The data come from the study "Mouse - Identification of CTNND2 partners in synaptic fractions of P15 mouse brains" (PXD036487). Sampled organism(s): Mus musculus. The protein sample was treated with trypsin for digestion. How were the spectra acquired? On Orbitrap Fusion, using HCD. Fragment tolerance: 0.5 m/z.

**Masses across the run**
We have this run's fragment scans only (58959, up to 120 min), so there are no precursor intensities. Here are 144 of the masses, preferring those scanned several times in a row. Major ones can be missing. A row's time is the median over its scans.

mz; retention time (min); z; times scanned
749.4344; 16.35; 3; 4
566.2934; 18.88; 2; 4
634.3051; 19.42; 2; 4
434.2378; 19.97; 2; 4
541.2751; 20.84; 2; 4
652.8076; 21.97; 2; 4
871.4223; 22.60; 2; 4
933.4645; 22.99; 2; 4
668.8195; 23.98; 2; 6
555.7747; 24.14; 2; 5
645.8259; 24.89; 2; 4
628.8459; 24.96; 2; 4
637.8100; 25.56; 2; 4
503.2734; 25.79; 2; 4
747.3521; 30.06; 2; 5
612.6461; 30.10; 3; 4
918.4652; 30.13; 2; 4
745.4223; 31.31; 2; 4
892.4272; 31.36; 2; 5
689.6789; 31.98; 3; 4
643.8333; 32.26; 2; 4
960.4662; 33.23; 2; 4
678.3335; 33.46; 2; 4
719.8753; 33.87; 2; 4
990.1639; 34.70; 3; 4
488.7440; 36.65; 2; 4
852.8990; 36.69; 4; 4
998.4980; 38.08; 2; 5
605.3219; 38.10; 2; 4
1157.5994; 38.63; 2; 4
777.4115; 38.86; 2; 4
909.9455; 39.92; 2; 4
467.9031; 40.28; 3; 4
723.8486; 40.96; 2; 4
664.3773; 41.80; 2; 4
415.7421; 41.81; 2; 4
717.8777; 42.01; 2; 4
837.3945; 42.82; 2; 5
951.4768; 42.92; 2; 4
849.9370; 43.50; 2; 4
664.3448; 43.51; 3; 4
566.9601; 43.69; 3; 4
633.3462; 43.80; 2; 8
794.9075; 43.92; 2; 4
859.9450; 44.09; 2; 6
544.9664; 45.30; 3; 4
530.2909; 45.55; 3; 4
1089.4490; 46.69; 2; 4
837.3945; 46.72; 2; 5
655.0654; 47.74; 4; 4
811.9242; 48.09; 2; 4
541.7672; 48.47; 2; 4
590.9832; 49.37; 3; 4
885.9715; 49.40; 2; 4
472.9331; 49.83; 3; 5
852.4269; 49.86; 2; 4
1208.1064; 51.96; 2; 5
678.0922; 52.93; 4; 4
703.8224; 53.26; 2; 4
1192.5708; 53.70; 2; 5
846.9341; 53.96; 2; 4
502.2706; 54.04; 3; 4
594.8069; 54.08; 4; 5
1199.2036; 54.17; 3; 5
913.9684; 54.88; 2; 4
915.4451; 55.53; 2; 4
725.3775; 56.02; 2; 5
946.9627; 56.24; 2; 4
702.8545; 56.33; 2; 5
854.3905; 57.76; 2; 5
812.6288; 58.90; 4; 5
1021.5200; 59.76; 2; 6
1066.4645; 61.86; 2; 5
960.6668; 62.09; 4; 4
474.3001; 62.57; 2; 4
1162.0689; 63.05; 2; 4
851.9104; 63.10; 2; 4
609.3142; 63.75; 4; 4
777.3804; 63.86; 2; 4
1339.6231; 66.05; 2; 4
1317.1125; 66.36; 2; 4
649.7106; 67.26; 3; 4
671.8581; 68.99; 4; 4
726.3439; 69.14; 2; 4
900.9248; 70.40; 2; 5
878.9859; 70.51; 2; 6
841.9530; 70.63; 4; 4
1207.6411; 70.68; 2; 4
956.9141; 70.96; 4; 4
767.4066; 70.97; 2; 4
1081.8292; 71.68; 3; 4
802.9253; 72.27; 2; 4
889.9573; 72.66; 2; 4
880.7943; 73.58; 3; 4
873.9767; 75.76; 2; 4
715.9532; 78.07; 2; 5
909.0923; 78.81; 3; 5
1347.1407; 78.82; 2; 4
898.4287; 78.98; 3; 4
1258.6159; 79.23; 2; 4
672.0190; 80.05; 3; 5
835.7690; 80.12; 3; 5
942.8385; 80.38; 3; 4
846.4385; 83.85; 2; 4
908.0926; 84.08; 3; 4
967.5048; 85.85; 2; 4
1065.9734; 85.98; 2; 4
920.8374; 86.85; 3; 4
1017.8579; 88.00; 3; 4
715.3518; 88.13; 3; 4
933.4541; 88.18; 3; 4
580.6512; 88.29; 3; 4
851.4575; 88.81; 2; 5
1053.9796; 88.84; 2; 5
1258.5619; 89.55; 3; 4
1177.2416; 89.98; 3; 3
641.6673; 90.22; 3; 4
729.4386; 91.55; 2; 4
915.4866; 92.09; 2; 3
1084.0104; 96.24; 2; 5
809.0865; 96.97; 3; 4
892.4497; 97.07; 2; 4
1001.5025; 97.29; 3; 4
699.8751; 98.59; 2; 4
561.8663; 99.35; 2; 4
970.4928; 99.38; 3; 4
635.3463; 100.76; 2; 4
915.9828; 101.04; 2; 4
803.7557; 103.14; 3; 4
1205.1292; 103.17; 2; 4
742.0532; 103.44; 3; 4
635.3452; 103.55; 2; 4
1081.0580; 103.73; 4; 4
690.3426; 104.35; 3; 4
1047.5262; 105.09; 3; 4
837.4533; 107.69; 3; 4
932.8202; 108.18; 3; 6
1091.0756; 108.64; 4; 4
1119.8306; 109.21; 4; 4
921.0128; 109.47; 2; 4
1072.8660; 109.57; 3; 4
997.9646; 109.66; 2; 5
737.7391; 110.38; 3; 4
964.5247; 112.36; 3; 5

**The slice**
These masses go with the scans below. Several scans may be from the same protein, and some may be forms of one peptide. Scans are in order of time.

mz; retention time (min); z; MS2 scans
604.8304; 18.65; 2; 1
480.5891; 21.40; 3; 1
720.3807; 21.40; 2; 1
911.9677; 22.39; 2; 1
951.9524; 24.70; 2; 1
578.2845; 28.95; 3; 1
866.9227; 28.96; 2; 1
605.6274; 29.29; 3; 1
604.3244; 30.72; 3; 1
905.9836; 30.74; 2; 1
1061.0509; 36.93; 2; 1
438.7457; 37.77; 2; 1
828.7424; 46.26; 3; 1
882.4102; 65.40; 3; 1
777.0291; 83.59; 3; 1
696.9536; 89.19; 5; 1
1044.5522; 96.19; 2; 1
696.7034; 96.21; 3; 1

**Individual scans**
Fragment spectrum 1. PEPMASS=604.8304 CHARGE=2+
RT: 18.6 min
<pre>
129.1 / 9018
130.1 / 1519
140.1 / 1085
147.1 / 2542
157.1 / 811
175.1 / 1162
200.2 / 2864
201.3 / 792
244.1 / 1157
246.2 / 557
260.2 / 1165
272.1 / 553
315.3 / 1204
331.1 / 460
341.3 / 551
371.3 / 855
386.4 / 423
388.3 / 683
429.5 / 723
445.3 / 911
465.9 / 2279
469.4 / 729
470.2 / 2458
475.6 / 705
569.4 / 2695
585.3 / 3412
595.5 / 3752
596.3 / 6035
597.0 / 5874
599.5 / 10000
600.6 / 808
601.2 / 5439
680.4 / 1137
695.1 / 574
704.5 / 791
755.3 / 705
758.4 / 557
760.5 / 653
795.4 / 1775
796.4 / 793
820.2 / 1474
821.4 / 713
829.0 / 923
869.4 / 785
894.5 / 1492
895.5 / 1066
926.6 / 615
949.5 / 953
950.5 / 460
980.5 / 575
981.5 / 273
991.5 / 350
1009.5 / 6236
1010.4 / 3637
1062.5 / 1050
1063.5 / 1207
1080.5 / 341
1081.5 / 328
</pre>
Matches:
1) AKDVDEYKLK (99%)
Peak assignments: 129.1 = y1-18; 1009.5 = y8; 596.3 = parent-18^2; 1010.4 = y8 iso1; 200.2 = b2; 569.4 = y9^2; 147.1 = y1; 795.4 = y6; 894.5 = y7; 315.3 = b3; 260.2 = y2; 680.4 = y5; 895.5 = y7 iso1; 1062.5 = b9; 949.5 = b8; 371.3 = y3-17; 796.4 = y6 iso1; 388.3 = y3; 950.5 = b8 iso1; 386.4 = a4; 991.5 = y8-18

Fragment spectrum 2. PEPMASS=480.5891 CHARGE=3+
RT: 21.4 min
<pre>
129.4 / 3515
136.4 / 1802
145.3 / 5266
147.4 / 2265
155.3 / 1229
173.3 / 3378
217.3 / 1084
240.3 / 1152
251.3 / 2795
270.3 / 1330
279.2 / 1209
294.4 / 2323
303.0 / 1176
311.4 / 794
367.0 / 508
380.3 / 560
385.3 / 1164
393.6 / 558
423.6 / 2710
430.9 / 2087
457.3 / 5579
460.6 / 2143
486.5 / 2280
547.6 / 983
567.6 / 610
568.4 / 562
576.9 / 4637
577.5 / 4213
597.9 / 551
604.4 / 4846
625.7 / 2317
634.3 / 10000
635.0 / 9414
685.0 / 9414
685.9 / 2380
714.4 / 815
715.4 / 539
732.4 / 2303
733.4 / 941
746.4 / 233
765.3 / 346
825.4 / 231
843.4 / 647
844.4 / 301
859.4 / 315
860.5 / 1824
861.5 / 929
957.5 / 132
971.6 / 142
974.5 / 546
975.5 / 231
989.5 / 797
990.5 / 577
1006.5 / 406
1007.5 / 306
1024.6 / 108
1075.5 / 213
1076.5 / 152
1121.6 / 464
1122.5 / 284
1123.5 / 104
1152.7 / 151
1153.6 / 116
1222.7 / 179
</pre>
Matches:
1) ATDYEKKPNVFK (99%)
Peak assignments: 634.3 = y10^2; 685.0 = y11^2; 457.3 = y11^3; 145.3 = a2; 604.4 = y5; 576.9 = y9^2; 129.4 = y1-18; 173.3 = b2; 423.6 = y10^3; 294.4 = y2; 625.7 = y10-18^2; 732.4 = y6; 486.5 = y8-18^2; 147.4 = y1; 430.9 = y7^2; 860.5 = y7; 136.4 = immonium Y; 270.3 = b3-18; 155.3 = b2-18; 303.0 = y5^2; 385.3 = y9^3; 733.4 = y6 iso1; 861.5 = y7 iso1; 989.5 = y8; 990.5 = y8 iso1; 393.6 = y3; 367.0 = y6^2; 1152.7 = y9; 1153.6 = y9 iso1

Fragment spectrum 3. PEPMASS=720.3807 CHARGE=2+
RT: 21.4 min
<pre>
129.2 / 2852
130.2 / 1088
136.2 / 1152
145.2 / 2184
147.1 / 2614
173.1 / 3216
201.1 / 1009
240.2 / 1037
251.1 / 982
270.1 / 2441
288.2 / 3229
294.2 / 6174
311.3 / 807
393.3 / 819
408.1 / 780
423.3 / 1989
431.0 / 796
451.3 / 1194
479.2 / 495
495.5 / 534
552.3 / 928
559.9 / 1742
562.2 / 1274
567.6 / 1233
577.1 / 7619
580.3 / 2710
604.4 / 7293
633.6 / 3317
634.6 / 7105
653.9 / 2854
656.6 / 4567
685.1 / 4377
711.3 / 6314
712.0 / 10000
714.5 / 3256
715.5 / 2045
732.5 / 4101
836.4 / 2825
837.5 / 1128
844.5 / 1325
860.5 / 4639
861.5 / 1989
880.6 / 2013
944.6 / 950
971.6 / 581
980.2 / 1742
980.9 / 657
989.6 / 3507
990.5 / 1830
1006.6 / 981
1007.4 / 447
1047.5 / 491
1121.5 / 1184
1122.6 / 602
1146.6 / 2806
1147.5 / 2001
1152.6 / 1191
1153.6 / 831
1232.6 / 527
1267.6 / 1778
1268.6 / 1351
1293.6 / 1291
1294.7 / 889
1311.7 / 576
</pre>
Same neutral mass as scan 2, in a different charge state and at about the same time. The peaks in common include that scan's y6, y7, y7^2, y8, y9, y9^2, y10^2 and y11^2.
Matches:
1) ATDYEKKPNVFK (99%)
Peak assignments: 577.1 = y9^2; 604.4 = y5; 634.6 = y10^2; 711.3 = parent-18^2; 294.2 = y2; 860.5 = y7; 685.1 = y11^2; 732.5 = y6; 989.6 = y8; 288.2 = b3; 173.1 = b2; 129.2 = y1-18; 836.4 = b7; 1146.6 = b10; 580.3 = b5; 147.1 = y1; 270.1 = b3-18; 145.2 = a2; 1147.5 = b10 iso1; 423.3 = a4; 861.5 = y7 iso1; 990.5 = y8 iso1; 1267.6 = y10; 1268.6 = y10 iso1; 1293.6 = b11; 562.2 = b5-18; 451.3 = b4; 1152.6 = y9; 136.2 = immonium Y; 837.5 = b7 iso1; 552.3 = a5; 1294.7 = b11 iso1; 1153.6 = y9 iso1; 393.3 = y3; 431.0 = y7^2; 971.6 = y8-18; 495.5 = y8^2; 1047.5 = b9

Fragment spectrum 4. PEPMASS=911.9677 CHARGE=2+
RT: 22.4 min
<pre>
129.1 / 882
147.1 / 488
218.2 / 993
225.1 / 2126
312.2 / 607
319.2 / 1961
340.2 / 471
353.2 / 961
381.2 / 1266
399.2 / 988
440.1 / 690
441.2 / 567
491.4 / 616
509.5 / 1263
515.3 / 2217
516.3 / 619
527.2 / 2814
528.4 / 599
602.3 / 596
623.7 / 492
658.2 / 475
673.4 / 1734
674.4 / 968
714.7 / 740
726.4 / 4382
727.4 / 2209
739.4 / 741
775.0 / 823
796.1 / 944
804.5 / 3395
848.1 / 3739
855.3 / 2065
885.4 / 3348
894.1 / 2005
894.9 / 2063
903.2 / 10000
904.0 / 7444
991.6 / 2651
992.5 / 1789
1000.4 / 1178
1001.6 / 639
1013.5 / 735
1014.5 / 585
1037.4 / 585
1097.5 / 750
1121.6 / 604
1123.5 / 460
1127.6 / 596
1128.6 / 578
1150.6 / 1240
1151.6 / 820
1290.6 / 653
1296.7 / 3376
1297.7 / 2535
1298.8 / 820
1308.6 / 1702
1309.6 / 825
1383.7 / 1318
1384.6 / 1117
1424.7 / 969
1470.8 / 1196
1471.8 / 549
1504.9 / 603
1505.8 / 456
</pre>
Matches:
1) KSHSSPSLNPDASPVTAK (99%)
Peak assignments: 903.2 = parent-18^2; 848.1 = y17^2; 804.5 = y16^2; 1296.7 = y13; 885.4 = y9; 527.2 = b5; 1297.7 = y13 iso1; 515.3 = y5; 319.2 = y3; 673.4 = y7; 1308.6 = b13; 1383.7 = y14; 1150.6 = b11; 1470.8 = y15; 1384.6 = y14 iso1; 218.2 = y2; 674.4 = y7 iso1; 353.2 = b3; 129.1 = y1-18; 1309.6 = b13 iso1; 1151.6 = b11 iso1; 440.1 = b4; 1290.6 = b13-18; 516.3 = y5 iso1; 491.4 = y10-18^2; 1504.9 = b15; 602.3 = y6; 1471.8 = y15 iso1; 147.1 = y1; 1505.8 = b15 iso1

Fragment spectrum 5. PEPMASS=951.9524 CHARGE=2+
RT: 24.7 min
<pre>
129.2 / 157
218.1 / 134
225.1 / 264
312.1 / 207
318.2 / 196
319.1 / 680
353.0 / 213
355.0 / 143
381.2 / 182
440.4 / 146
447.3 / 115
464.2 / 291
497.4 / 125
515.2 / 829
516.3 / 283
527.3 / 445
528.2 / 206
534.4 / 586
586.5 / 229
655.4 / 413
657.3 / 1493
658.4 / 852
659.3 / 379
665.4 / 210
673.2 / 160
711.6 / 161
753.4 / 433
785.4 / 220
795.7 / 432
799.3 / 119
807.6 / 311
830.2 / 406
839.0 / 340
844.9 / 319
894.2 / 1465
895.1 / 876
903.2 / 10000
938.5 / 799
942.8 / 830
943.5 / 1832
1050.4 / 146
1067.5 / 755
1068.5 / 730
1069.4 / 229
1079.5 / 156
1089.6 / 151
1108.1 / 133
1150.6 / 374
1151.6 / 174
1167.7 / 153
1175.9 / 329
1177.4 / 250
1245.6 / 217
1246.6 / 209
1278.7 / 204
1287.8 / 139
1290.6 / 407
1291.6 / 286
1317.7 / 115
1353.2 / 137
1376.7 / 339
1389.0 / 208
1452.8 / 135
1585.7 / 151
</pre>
Compared with scan 4, this peptide measures about 79.97 Da heavier. The peaks in common include that scan's b5, b11, y3 and y5. Shifted by that mass: scan 4's y7 to 753.4, y13 to 1376.7.
Matches:
1) KSHSSPSLNPDAS(+79.97)PVTAK (95%)
Peak assignments: 903.2 = parent-98^2; 942.8 = parent-18^2; 515.2 = y5; 938.5 = b9; 319.1 = y3; 527.3 = b5; 753.4 = y7; 655.4 = y7-98; 1290.6 = b13-98; 1150.6 = b11; 839.0 = y17-98^2; 1376.7 = y13; 1291.6 = b13-98 iso1; 516.3 = y5 iso1; 665.4 = y6-17; 528.2 = b5 iso1; 1278.7 = y13-98; 1151.6 = b11 iso1; 1452.8 = y15-98

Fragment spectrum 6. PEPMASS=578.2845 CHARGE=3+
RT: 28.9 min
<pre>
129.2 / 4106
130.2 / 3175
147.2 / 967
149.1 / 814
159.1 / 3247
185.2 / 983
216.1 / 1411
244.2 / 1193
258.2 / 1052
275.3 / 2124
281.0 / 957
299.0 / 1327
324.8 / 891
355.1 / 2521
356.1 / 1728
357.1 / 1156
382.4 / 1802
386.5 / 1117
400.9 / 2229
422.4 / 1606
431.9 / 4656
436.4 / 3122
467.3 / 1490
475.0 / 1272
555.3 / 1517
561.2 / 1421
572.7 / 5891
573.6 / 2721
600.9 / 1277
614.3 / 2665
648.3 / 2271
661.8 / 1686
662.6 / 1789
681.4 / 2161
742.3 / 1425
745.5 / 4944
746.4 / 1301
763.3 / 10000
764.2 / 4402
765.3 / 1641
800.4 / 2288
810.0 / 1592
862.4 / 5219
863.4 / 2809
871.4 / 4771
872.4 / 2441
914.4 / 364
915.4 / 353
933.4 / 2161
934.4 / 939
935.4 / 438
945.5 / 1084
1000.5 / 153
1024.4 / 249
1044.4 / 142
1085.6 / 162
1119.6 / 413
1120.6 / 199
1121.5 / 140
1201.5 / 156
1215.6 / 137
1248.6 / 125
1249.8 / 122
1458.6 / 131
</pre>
Matches:
1) NEKLEWAVDDEEKK (99%)
Peak assignments: 763.3 = y6; 862.4 = y7; 745.5 = y12^2; 871.4 = b7; 431.9 = y7^2; 764.2 = y6 iso1; 129.2 = y1-18; 159.1 = immonium W; 436.4 = b7^2; 863.4 = y7 iso1; 614.3 = b5; 355.1 = b3-17; 872.4 = b7 iso1; 800.4 = b6; 648.3 = y5; 400.9 = b6^2; 681.4 = y11^2; 933.4 = y8; 275.3 = y2; 382.4 = y6^2; 810.0 = y13^2; 467.3 = y8^2 or b4-18; 216.1 = a2; 600.9 = b10^2; 258.2 = y2-17; 147.2 = y1; 934.4 = y8 iso1; 324.8 = y5^2; 1119.6 = y9; 1120.6 = y9 iso1; 1085.6 = b9; 1458.6 = b12; 1248.6 = y10

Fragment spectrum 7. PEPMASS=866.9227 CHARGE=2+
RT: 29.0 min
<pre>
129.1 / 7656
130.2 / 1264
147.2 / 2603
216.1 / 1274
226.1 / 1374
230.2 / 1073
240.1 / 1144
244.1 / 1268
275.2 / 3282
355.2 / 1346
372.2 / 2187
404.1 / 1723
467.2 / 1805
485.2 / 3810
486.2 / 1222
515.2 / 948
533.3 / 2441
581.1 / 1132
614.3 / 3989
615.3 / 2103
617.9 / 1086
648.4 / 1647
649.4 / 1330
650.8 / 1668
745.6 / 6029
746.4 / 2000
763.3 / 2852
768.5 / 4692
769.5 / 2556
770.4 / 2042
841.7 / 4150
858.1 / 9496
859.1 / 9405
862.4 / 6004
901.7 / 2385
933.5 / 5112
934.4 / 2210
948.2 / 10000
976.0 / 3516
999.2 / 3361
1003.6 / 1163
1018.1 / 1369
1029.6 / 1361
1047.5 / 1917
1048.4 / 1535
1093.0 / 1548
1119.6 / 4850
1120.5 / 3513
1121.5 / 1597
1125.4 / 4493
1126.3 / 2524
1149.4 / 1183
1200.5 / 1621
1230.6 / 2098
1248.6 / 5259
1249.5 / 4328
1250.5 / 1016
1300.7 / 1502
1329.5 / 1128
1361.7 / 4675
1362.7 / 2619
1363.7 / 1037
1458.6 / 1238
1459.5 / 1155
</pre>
Same neutral mass as scan 6, in a different charge state and at about the same time. Shared peaks include scan 6's y2, y5, y6, y7, y8, y9, y10 and y12^2.
Matches:
1) NEKLEWAVDDEEKK (99%)
Peak assignments: 858.1 = parent-18^2; 129.1 = y1-18; 745.6 = y12^2; 862.4 = y7; 1248.6 = y10; 933.5 = y8; 1119.6 = y9; 1361.7 = y11; 1249.5 = y10 iso1; 614.3 = b5; 485.2 = b4; 1120.5 = y9 iso1; 275.2 = y2; 763.3 = y6; 1362.7 = y11 iso1; 147.2 = y1; 533.3 = y4; 934.4 = y8 iso1; 372.2 = b3; 615.3 = b5 iso1; 1230.6 = y10-18; 746.4 = y6-17; 467.2 = b4-18; 404.1 = y3; 648.4 = y5; 1200.5 = b10; 226.1 = b2-18; 355.2 = b3-17; 216.1 = a2; 244.1 = b2; 1458.6 = b12; 486.2 = b4 iso1; 1459.5 = b12 iso1; 1329.5 = b11; 515.2 = y4-18

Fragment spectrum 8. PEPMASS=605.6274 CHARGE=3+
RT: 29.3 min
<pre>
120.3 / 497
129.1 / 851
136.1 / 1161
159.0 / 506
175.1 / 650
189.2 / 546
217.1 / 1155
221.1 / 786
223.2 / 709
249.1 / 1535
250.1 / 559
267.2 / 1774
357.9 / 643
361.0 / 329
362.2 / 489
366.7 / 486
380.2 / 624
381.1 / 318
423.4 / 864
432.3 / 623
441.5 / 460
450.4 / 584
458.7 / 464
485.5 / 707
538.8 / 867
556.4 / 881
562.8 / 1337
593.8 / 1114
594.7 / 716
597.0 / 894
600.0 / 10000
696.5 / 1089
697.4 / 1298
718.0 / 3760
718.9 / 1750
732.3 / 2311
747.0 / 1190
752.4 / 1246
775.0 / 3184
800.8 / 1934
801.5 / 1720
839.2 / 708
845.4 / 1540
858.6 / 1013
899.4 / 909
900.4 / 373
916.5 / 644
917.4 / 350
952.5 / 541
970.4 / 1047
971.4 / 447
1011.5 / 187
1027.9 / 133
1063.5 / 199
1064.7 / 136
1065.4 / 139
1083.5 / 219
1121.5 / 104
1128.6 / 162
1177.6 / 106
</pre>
Matches:
1) EHLEENFAIQGDKER (99%)
Peak assignments: 600.0 = parent-18^3; 718.0 = y12^2; 775.0 = y13^2; 732.3 = y6; 267.2 = b2; 845.4 = y7; 249.1 = b2-18; 562.8 = y14^3; 752.4 = b6; 217.1 = y3^2; 970.4 = b8; 899.4 = b7; 423.4 = y7^2; 175.1 = y1; 916.5 = y8; 380.2 = b3; 432.3 = y3; 952.5 = b8-18; 362.2 = b3-18; 366.7 = y6^2; 458.7 = y8^2; 971.4 = b8 iso1; 900.4 = b7 iso1; 917.4 = y8 iso1; 1083.5 = b9; 1063.5 = y9; 1064.7 = y9 iso1; 1177.6 = y10

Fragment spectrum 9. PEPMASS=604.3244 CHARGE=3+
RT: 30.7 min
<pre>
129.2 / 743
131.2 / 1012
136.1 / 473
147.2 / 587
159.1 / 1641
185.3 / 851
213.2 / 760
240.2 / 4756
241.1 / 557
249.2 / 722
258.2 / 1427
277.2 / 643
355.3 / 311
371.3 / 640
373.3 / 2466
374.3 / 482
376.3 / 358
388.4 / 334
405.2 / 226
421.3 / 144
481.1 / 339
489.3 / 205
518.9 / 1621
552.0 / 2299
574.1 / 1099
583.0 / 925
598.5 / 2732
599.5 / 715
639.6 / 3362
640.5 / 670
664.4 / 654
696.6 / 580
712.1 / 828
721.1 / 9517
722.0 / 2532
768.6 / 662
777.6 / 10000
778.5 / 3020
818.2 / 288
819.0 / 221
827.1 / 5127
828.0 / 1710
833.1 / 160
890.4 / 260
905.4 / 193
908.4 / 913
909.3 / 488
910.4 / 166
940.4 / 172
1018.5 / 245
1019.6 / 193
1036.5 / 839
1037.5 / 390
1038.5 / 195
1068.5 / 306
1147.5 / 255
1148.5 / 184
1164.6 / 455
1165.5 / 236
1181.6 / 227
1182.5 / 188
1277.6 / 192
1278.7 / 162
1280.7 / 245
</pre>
Matches:
1) GTVLYLQKDEYKPEK (99%)
Peak assignments: 777.6 = y12^2; 721.1 = y11^2; 827.1 = y13^2; 240.2 = b3-18; 639.6 = y10^2; 598.5 = parent-18^3; 373.3 = y3; 552.0 = y13^3; 159.1 = b2; 518.9 = y8^2 or y12^3; 258.2 = b3; 131.2 = a2; 583.0 = y9^2; 908.4 = y7; 1036.5 = y8; 712.1 = y11-18^2; 129.2 = y1-18; 664.4 = y5; 371.3 = b4; 147.2 = y1; 909.3 = y7 iso1; 374.3 = y3 iso1; 136.1 = immonium Y; 1164.6 = y9; 1037.5 = y8 iso1; 355.3 = y3-18; 890.4 = y7-18; 1165.5 = y9 iso1; 1277.6 = y10; 1278.7 = y10 iso1

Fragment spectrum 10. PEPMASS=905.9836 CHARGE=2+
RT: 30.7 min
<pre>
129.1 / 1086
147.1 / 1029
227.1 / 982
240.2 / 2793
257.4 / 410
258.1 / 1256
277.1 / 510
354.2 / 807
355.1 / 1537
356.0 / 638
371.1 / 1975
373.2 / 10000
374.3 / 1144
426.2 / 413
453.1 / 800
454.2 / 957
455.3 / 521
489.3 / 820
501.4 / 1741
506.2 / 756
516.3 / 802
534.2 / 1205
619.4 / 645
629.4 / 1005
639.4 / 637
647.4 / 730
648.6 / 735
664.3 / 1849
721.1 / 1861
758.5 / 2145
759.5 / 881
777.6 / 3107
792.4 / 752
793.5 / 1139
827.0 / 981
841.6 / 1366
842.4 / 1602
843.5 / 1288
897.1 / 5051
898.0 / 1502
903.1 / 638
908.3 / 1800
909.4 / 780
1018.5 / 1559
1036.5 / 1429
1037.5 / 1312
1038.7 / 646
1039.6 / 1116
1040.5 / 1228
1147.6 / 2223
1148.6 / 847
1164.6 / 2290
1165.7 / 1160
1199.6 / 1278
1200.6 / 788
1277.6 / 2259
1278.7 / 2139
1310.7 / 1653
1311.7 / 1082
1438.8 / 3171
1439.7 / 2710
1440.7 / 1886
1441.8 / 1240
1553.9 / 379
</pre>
The same neutral mass as scan 9, at another charge and at about the same time. The peaks in common include scan 9's y7, y8, y9, y10, y10^2, y11^2, y12^2 and y13^2.
Matches:
1) GTVLYLQKDEYKPEK (99%)
Peak assignments: 373.2 = y3; 897.1 = parent-18^2; 1438.8 = b12; 777.6 = y12^2; 240.2 = b3-18; 1439.7 = b12 iso1; 1164.6 = y9; 1277.6 = y10; 1147.6 = b10; 1278.7 = y10 iso1; 371.1 = b4; 1440.7 = y11; 721.1 = y11^2; 664.3 = y5; 908.3 = y7; 501.4 = y4; 1310.7 = b11; 1018.5 = b9; 355.1 = y3-18; 1036.5 = y8; 258.1 = b3; 1441.8 = y11 iso1; 534.2 = b5; 1165.7 = y9 iso1; 374.3 = y3 iso1; 793.5 = y6; 129.1 = y1-18; 1311.7 = b11 iso1; 147.1 = y1; 629.4 = b6-18; 827.0 = y13^2; 1148.6 = b10 iso1; 354.2 = b4-17; 516.3 = b5-18; 909.4 = y7 iso1; 506.2 = a5; 647.4 = b6; 619.4 = a6; 639.4 = y10^2; 1553.9 = y12

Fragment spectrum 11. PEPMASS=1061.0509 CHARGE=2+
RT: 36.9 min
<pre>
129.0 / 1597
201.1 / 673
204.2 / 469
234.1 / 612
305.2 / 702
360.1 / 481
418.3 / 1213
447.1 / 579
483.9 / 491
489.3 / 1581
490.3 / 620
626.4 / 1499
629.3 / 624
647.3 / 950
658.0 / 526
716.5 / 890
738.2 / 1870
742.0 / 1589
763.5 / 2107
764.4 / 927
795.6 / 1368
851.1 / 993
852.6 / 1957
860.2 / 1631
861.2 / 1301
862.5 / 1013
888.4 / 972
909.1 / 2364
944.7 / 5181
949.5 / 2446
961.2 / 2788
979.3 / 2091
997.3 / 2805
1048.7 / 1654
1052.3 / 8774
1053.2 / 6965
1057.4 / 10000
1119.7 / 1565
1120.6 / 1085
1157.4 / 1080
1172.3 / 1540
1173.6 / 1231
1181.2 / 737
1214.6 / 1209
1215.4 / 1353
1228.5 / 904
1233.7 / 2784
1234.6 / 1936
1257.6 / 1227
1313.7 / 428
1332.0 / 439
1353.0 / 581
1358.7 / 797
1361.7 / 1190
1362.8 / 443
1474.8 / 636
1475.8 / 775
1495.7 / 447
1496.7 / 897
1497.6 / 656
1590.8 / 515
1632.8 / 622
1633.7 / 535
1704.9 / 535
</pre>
Matches:
1) SLSDEDLKNAVSVHHALASK (99%)
Peak assignments: 1052.3 = parent-18^2; 944.7 = b18^2; 961.2 = y18^2; 1233.7 = y12; 949.5 = y9; 763.5 = y7; 852.6 = b16^2; 1234.6 = y12 iso1; 738.2 = y14^2; 1048.7 = y10; 860.2 = y16^2; 129.0 = y1-18; 489.3 = y5; 1119.7 = y11; 626.4 = y6; 795.6 = y15^2; 418.3 = y4; 1361.7 = y13; 1120.6 = y11 iso1; 862.5 = y8; 851.1 = y16-18^2; 888.4 = b8; 647.3 = b6; 764.4 = y7 iso1; 1358.7 = b13; 305.2 = y3; 201.1 = b2; 1474.8 = y14; 629.3 = b6-18; 1632.8 = b15; 490.3 = y5 iso1; 234.1 = y2; 1633.7 = b15 iso1; 1495.7 = b14; 1362.8 = y13 iso1

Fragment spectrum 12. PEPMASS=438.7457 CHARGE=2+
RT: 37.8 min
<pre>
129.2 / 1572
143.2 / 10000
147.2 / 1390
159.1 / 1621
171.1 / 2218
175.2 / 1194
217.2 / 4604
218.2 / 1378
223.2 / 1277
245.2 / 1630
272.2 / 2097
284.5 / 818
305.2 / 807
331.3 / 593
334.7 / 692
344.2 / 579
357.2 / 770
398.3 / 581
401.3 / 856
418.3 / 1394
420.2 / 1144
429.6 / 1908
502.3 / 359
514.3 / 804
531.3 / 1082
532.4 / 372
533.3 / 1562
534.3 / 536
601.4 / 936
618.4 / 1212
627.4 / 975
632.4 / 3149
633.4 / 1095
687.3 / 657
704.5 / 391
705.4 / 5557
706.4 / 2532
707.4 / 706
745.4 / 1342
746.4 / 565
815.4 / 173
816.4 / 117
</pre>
Matches:
1) MLVIDASK (95%)
Peak assignments: 217.2 = a2; 632.4 = y6; 245.2 = b2; 129.2 = y1-18; 533.3 = y5; 147.2 = y1; 745.4 = y7; 420.2 = y4; 633.4 = y6 iso1; 305.2 = y3; 344.2 = b3; 746.4 = y7 iso1; 534.3 = y5 iso1

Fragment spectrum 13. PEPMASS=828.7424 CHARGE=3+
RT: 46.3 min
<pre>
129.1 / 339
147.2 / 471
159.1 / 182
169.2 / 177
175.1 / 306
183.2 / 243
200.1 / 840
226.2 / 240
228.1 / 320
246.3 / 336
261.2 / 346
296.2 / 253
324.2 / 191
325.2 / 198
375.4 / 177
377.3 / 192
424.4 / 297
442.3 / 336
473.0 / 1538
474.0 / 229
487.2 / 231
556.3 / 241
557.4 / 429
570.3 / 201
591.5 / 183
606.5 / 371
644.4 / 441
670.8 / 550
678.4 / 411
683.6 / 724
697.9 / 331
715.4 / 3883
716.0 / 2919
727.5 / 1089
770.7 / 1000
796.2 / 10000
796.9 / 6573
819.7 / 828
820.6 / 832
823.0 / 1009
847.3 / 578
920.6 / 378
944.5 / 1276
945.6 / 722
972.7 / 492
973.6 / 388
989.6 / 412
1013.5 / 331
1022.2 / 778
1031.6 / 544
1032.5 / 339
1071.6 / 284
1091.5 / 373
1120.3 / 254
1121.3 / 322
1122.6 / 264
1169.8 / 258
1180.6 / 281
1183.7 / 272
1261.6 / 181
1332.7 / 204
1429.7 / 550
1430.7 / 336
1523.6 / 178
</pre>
Matches:
1) TGIRTDS(+79.97)REDEISPPPPNPVVK (90%)
2) TGIRT(+79.97)DSREDEISPPPPNPVVK (5%)
The doubt is over which residue is modified.
Peak assignments under the best match: 796.2 = parent-98^3; 473.0 = y9^2; 944.5 = y9; 727.5 = b12^2; 823.0 = parent-18^3; 770.7 = b13^2 or b14-98^2; 819.7 = b14^2; 945.6 = y9 iso1; 847.3 = y8; 670.8 = b11^2; 1031.6 = y10; 147.2 = y1; 644.4 = b6; 557.4 = b10-98^2; 678.4 = b12-98^2; 606.5 = b10^2; 1032.5 = y10 iso1; 129.1 = y1-18; 246.3 = y2; 442.3 = y4; 228.1 = y2-18; 1169.8 = b21^2; 556.3 = y5; 159.1 = b2

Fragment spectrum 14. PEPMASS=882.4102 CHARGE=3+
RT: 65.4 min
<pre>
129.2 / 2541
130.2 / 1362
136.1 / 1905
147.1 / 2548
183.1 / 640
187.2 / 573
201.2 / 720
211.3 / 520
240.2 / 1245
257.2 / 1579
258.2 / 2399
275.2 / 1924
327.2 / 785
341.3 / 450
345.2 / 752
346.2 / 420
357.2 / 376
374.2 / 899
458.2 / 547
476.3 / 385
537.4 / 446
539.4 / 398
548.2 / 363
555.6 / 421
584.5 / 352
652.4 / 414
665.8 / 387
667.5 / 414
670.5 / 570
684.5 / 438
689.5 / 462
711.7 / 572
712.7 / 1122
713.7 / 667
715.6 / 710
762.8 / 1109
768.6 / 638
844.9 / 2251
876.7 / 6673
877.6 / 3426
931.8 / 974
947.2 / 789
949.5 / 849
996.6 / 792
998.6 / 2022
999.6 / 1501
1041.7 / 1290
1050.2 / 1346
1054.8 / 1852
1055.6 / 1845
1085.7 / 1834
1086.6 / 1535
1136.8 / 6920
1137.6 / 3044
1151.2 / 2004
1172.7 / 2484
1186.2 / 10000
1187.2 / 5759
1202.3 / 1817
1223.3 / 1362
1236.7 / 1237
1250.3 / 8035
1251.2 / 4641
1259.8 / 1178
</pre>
Matches:
1) (+42.01)-ASGSMATSEEERSLRECELYVQK (99%)
Peak assignments: 1186.2 = b21^2; 1250.3 = b22^2; 1136.8 = b20^2; 876.7 = parent-18^3; 147.1 = y1; 129.2 = y1-18; 258.2 = b3 or y2-17; 844.9 = y22^3; 998.6 = b18^2; 1151.2 = y19^2; 275.2 = y2; 136.1 = immonium Y; 1054.8 = b19^2; 1085.7 = y18^2; 257.2 = y2-18; 1223.3 = y21^2; 1050.2 = y17^2; 240.2 = b3-18; 762.8 = y12^2; 374.2 = y3; 327.2 = b4-18; 345.2 = b4; 201.2 = b2; 183.1 = b2-18; 458.2 = b5-18; 537.4 = y4; 684.5 = y11^2; 476.3 = b5; 357.2 = y3-17; 584.5 = y9^2

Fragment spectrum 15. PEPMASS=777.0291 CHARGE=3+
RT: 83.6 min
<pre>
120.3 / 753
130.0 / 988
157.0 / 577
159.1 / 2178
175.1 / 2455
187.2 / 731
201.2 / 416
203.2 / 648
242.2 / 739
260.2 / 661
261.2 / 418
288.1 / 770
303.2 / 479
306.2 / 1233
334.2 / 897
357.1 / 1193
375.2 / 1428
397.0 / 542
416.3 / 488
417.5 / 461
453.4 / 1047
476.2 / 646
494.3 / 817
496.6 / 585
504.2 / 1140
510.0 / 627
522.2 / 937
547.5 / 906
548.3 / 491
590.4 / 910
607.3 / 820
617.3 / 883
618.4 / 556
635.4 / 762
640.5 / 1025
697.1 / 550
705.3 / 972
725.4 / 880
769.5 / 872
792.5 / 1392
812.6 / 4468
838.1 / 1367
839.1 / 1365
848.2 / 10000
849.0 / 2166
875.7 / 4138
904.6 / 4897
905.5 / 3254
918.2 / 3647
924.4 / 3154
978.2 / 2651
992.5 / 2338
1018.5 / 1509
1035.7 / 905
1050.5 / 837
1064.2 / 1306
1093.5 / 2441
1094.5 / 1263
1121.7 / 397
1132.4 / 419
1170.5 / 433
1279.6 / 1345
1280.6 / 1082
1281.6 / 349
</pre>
Matches:
1) SNGDFLASSGLWTAESDTWKR at M+1 (90%)
Peak assignments: 848.2 = y15^2; 904.6 = y16^2; 812.6 = y14^2 or b16^2; 978.2 = y17^2; 175.1 = y1; 1093.5 = y9; 992.5 = y8; 159.1 = immonium W; 792.5 = y6; 1279.6 = y10; 1064.2 = y19^2; 1094.5 = y9 iso1; 357.1 = b4-17; 504.2 = b5-17; 1280.6 = y10 iso1; 640.5 = y10^2; 705.3 = b7 or y5; 590.4 = y4; 547.5 = y9^2; 1035.7 = y18^2; 617.3 = b6-17; 725.4 = y12^2; 697.1 = y11^2; 303.2 = y2

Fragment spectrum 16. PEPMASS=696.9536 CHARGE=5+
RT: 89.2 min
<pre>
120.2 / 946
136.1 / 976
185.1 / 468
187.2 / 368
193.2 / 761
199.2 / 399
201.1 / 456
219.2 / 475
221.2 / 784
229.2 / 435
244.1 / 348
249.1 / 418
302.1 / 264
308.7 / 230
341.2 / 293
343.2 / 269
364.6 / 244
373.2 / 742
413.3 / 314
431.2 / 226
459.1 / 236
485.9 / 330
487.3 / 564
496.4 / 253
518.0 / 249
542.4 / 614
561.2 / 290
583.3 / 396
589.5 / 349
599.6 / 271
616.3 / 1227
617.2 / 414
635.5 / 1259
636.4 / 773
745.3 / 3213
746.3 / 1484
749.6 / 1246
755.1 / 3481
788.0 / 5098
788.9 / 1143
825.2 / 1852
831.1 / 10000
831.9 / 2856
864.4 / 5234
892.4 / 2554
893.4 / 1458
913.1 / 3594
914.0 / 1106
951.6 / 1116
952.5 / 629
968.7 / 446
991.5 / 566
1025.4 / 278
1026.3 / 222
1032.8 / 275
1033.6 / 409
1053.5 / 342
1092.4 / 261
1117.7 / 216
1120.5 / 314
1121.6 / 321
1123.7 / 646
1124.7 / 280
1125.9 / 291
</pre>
Matches:
1) RSENEEFVEVGRLGPSDYFGEIALLMNRPR (99%)
Peak assignments: 831.1 = y22^3; 788.0 = y21^3; 913.1 = y24^3; 755.1 = y20^3; 745.3 = b6; 892.4 = b7; 825.2 = y22-18^3 or y22-17^3; 746.3 = b6 iso1; 893.4 = b7 iso1; 635.5 = y11^2; 616.3 = b5; 951.6 = b17^2; 136.1 = immonium Y; 120.2 = immonium F; 373.2 = b3; 991.5 = b8; 487.3 = b4; 968.7 = y17^2; 617.2 = b5 iso1; 244.1 = b2; 1120.5 = b9

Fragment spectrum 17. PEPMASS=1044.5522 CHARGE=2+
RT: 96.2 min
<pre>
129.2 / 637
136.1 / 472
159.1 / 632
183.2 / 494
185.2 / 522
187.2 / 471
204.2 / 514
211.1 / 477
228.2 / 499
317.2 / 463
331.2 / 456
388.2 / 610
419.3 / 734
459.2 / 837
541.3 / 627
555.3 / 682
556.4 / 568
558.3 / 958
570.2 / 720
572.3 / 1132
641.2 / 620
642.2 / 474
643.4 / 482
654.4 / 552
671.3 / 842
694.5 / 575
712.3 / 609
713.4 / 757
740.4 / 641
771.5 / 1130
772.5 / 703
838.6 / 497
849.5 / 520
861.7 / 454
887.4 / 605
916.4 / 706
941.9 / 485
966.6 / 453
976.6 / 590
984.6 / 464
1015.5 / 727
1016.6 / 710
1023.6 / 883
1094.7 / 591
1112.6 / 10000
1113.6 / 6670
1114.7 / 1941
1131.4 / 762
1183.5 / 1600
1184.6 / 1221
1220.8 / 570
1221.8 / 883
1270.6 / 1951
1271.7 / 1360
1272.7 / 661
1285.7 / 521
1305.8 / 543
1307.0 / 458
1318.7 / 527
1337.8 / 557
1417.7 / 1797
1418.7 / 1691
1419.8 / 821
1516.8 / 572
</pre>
Matches:
1) INCVAAVFSAPPFPAAIGSQK (99%)
Peak assignments: 1112.6 = y11; 1113.6 = y11 iso1; 1270.6 = y13; 1417.7 = y14; 1418.7 = y14 iso1; 1183.5 = y12; 1271.7 = y13 iso1; 1184.6 = y12 iso1; 572.3 = b6; 771.5 = y8; 671.3 = b7; 419.3 = y4; 1015.5 = y10; 772.5 = y8 iso1; 555.3 = b6-17; 129.2 = y1-18; 887.4 = b9-18; 1094.7 = y11-18; 976.6 = b10; 1516.8 = y15; 654.4 = b7-17; 228.2 = b2; 643.4 = a7; 211.1 = b2-17; 331.2 = b3

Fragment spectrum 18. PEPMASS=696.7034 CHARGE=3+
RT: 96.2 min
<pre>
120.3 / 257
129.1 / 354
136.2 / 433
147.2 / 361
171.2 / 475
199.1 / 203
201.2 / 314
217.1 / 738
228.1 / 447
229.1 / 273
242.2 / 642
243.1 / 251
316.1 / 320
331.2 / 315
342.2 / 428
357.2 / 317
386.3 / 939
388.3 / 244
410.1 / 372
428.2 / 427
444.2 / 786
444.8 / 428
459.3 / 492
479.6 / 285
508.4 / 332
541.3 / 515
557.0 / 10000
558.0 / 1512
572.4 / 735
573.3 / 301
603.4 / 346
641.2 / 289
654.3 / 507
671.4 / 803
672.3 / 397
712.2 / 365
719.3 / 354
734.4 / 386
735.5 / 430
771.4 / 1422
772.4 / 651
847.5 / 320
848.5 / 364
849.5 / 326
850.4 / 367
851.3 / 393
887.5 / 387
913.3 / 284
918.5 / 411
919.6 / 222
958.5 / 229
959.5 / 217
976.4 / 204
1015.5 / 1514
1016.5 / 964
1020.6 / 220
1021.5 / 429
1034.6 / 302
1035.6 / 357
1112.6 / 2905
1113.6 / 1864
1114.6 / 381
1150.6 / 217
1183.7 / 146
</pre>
The same neutral mass as scan 17, in a different charge state and at about the same time. Shared peaks include scan 17's b3, b6, b7, b10, y8, y10, y11 and y12.
Matches:
1) INCVAAVFSAPPFPAAIGSQK (99%)
Peak assignments: 557.0 = y11^2; 1112.6 = y11; 1113.6 = y11 iso1; 1015.5 = y10; 771.4 = y8; 1016.5 = y10 iso1; 386.3 = y8^2; 671.4 = b7; 572.4 = b6; 772.4 = y8 iso1; 228.1 = b2; 918.5 = y9; 672.3 = b7 iso1; 887.5 = b9-18; 147.2 = y1; 129.1 = y1-18; 603.4 = y6; 508.4 = y10^2; 331.2 = b3; 573.3 = b6 iso1; 958.5 = b10-18; 919.6 = y9 iso1; 976.4 = b10; 1183.7 = y12

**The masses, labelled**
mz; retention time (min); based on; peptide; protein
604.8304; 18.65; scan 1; AKDVDEYKLK; Psd3
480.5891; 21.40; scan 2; ATDYEKKPNVFK; Psd3
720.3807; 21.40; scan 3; ATDYEKKPNVFK; Psd3
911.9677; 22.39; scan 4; KSHSSPSLNPDASPVTAK; Psd3
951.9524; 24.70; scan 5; KSHSSPSLNPDAS(+79.97)PVTAK; Psd3
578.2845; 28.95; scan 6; NEKLEWAVDDEEKK; Psd3
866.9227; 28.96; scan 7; NEKLEWAVDDEEKK; Psd3
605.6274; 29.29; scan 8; EHLEENFAIQGDKER; Psd3
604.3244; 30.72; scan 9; GTVLYLQKDEYKPEK; Psd3
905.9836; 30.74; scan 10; GTVLYLQKDEYKPEK; Psd3
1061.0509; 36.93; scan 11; SLSDEDLKNAVSVHHALASK; Psd3
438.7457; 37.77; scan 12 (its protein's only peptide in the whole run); MLVIDASK; Mapk8 (rests on one peptide)
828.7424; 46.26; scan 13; TGIRTDS(+79.97)REDEISPPPPNPVVK (site uncertain); Prkar1a
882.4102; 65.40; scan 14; (+42.01)-ASGSMATSEEERSLRECELYVQK; Prkar1a
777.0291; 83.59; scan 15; SNGDFLASSGLWTAESDTWKR at M+1; Evi2a
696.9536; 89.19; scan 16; RSENEEFVEVGRLGPSDYFGEIALLMNRPR; Prkar1a
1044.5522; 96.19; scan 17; INCVAAVFSAPPFPAAIGSQK; Psd3
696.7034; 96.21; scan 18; INCVAAVFSAPPFPAAIGSQK; Psd3

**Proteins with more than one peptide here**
- Scans 1, 2, 3, 4, 5, 6, 7, 8, 9, 10, 11, 17 and 18: 8 peptides of PH and SEC7 domain-containing protein 3 (Psd3, Q2PFD7). These scans cover residues 385-399, 722-735, 810-856, 882-902, 950-959 and 997-1014 of its 1037 residues.
- Scans 13, 14 and 16: 3 peptides of cAMP-dependent protein kinase type I-alpha regulatory subunit (Prkar1a, Q9DBC7). These scans cover residues 2-24, 71-92 and 306-335 of its 381 residues.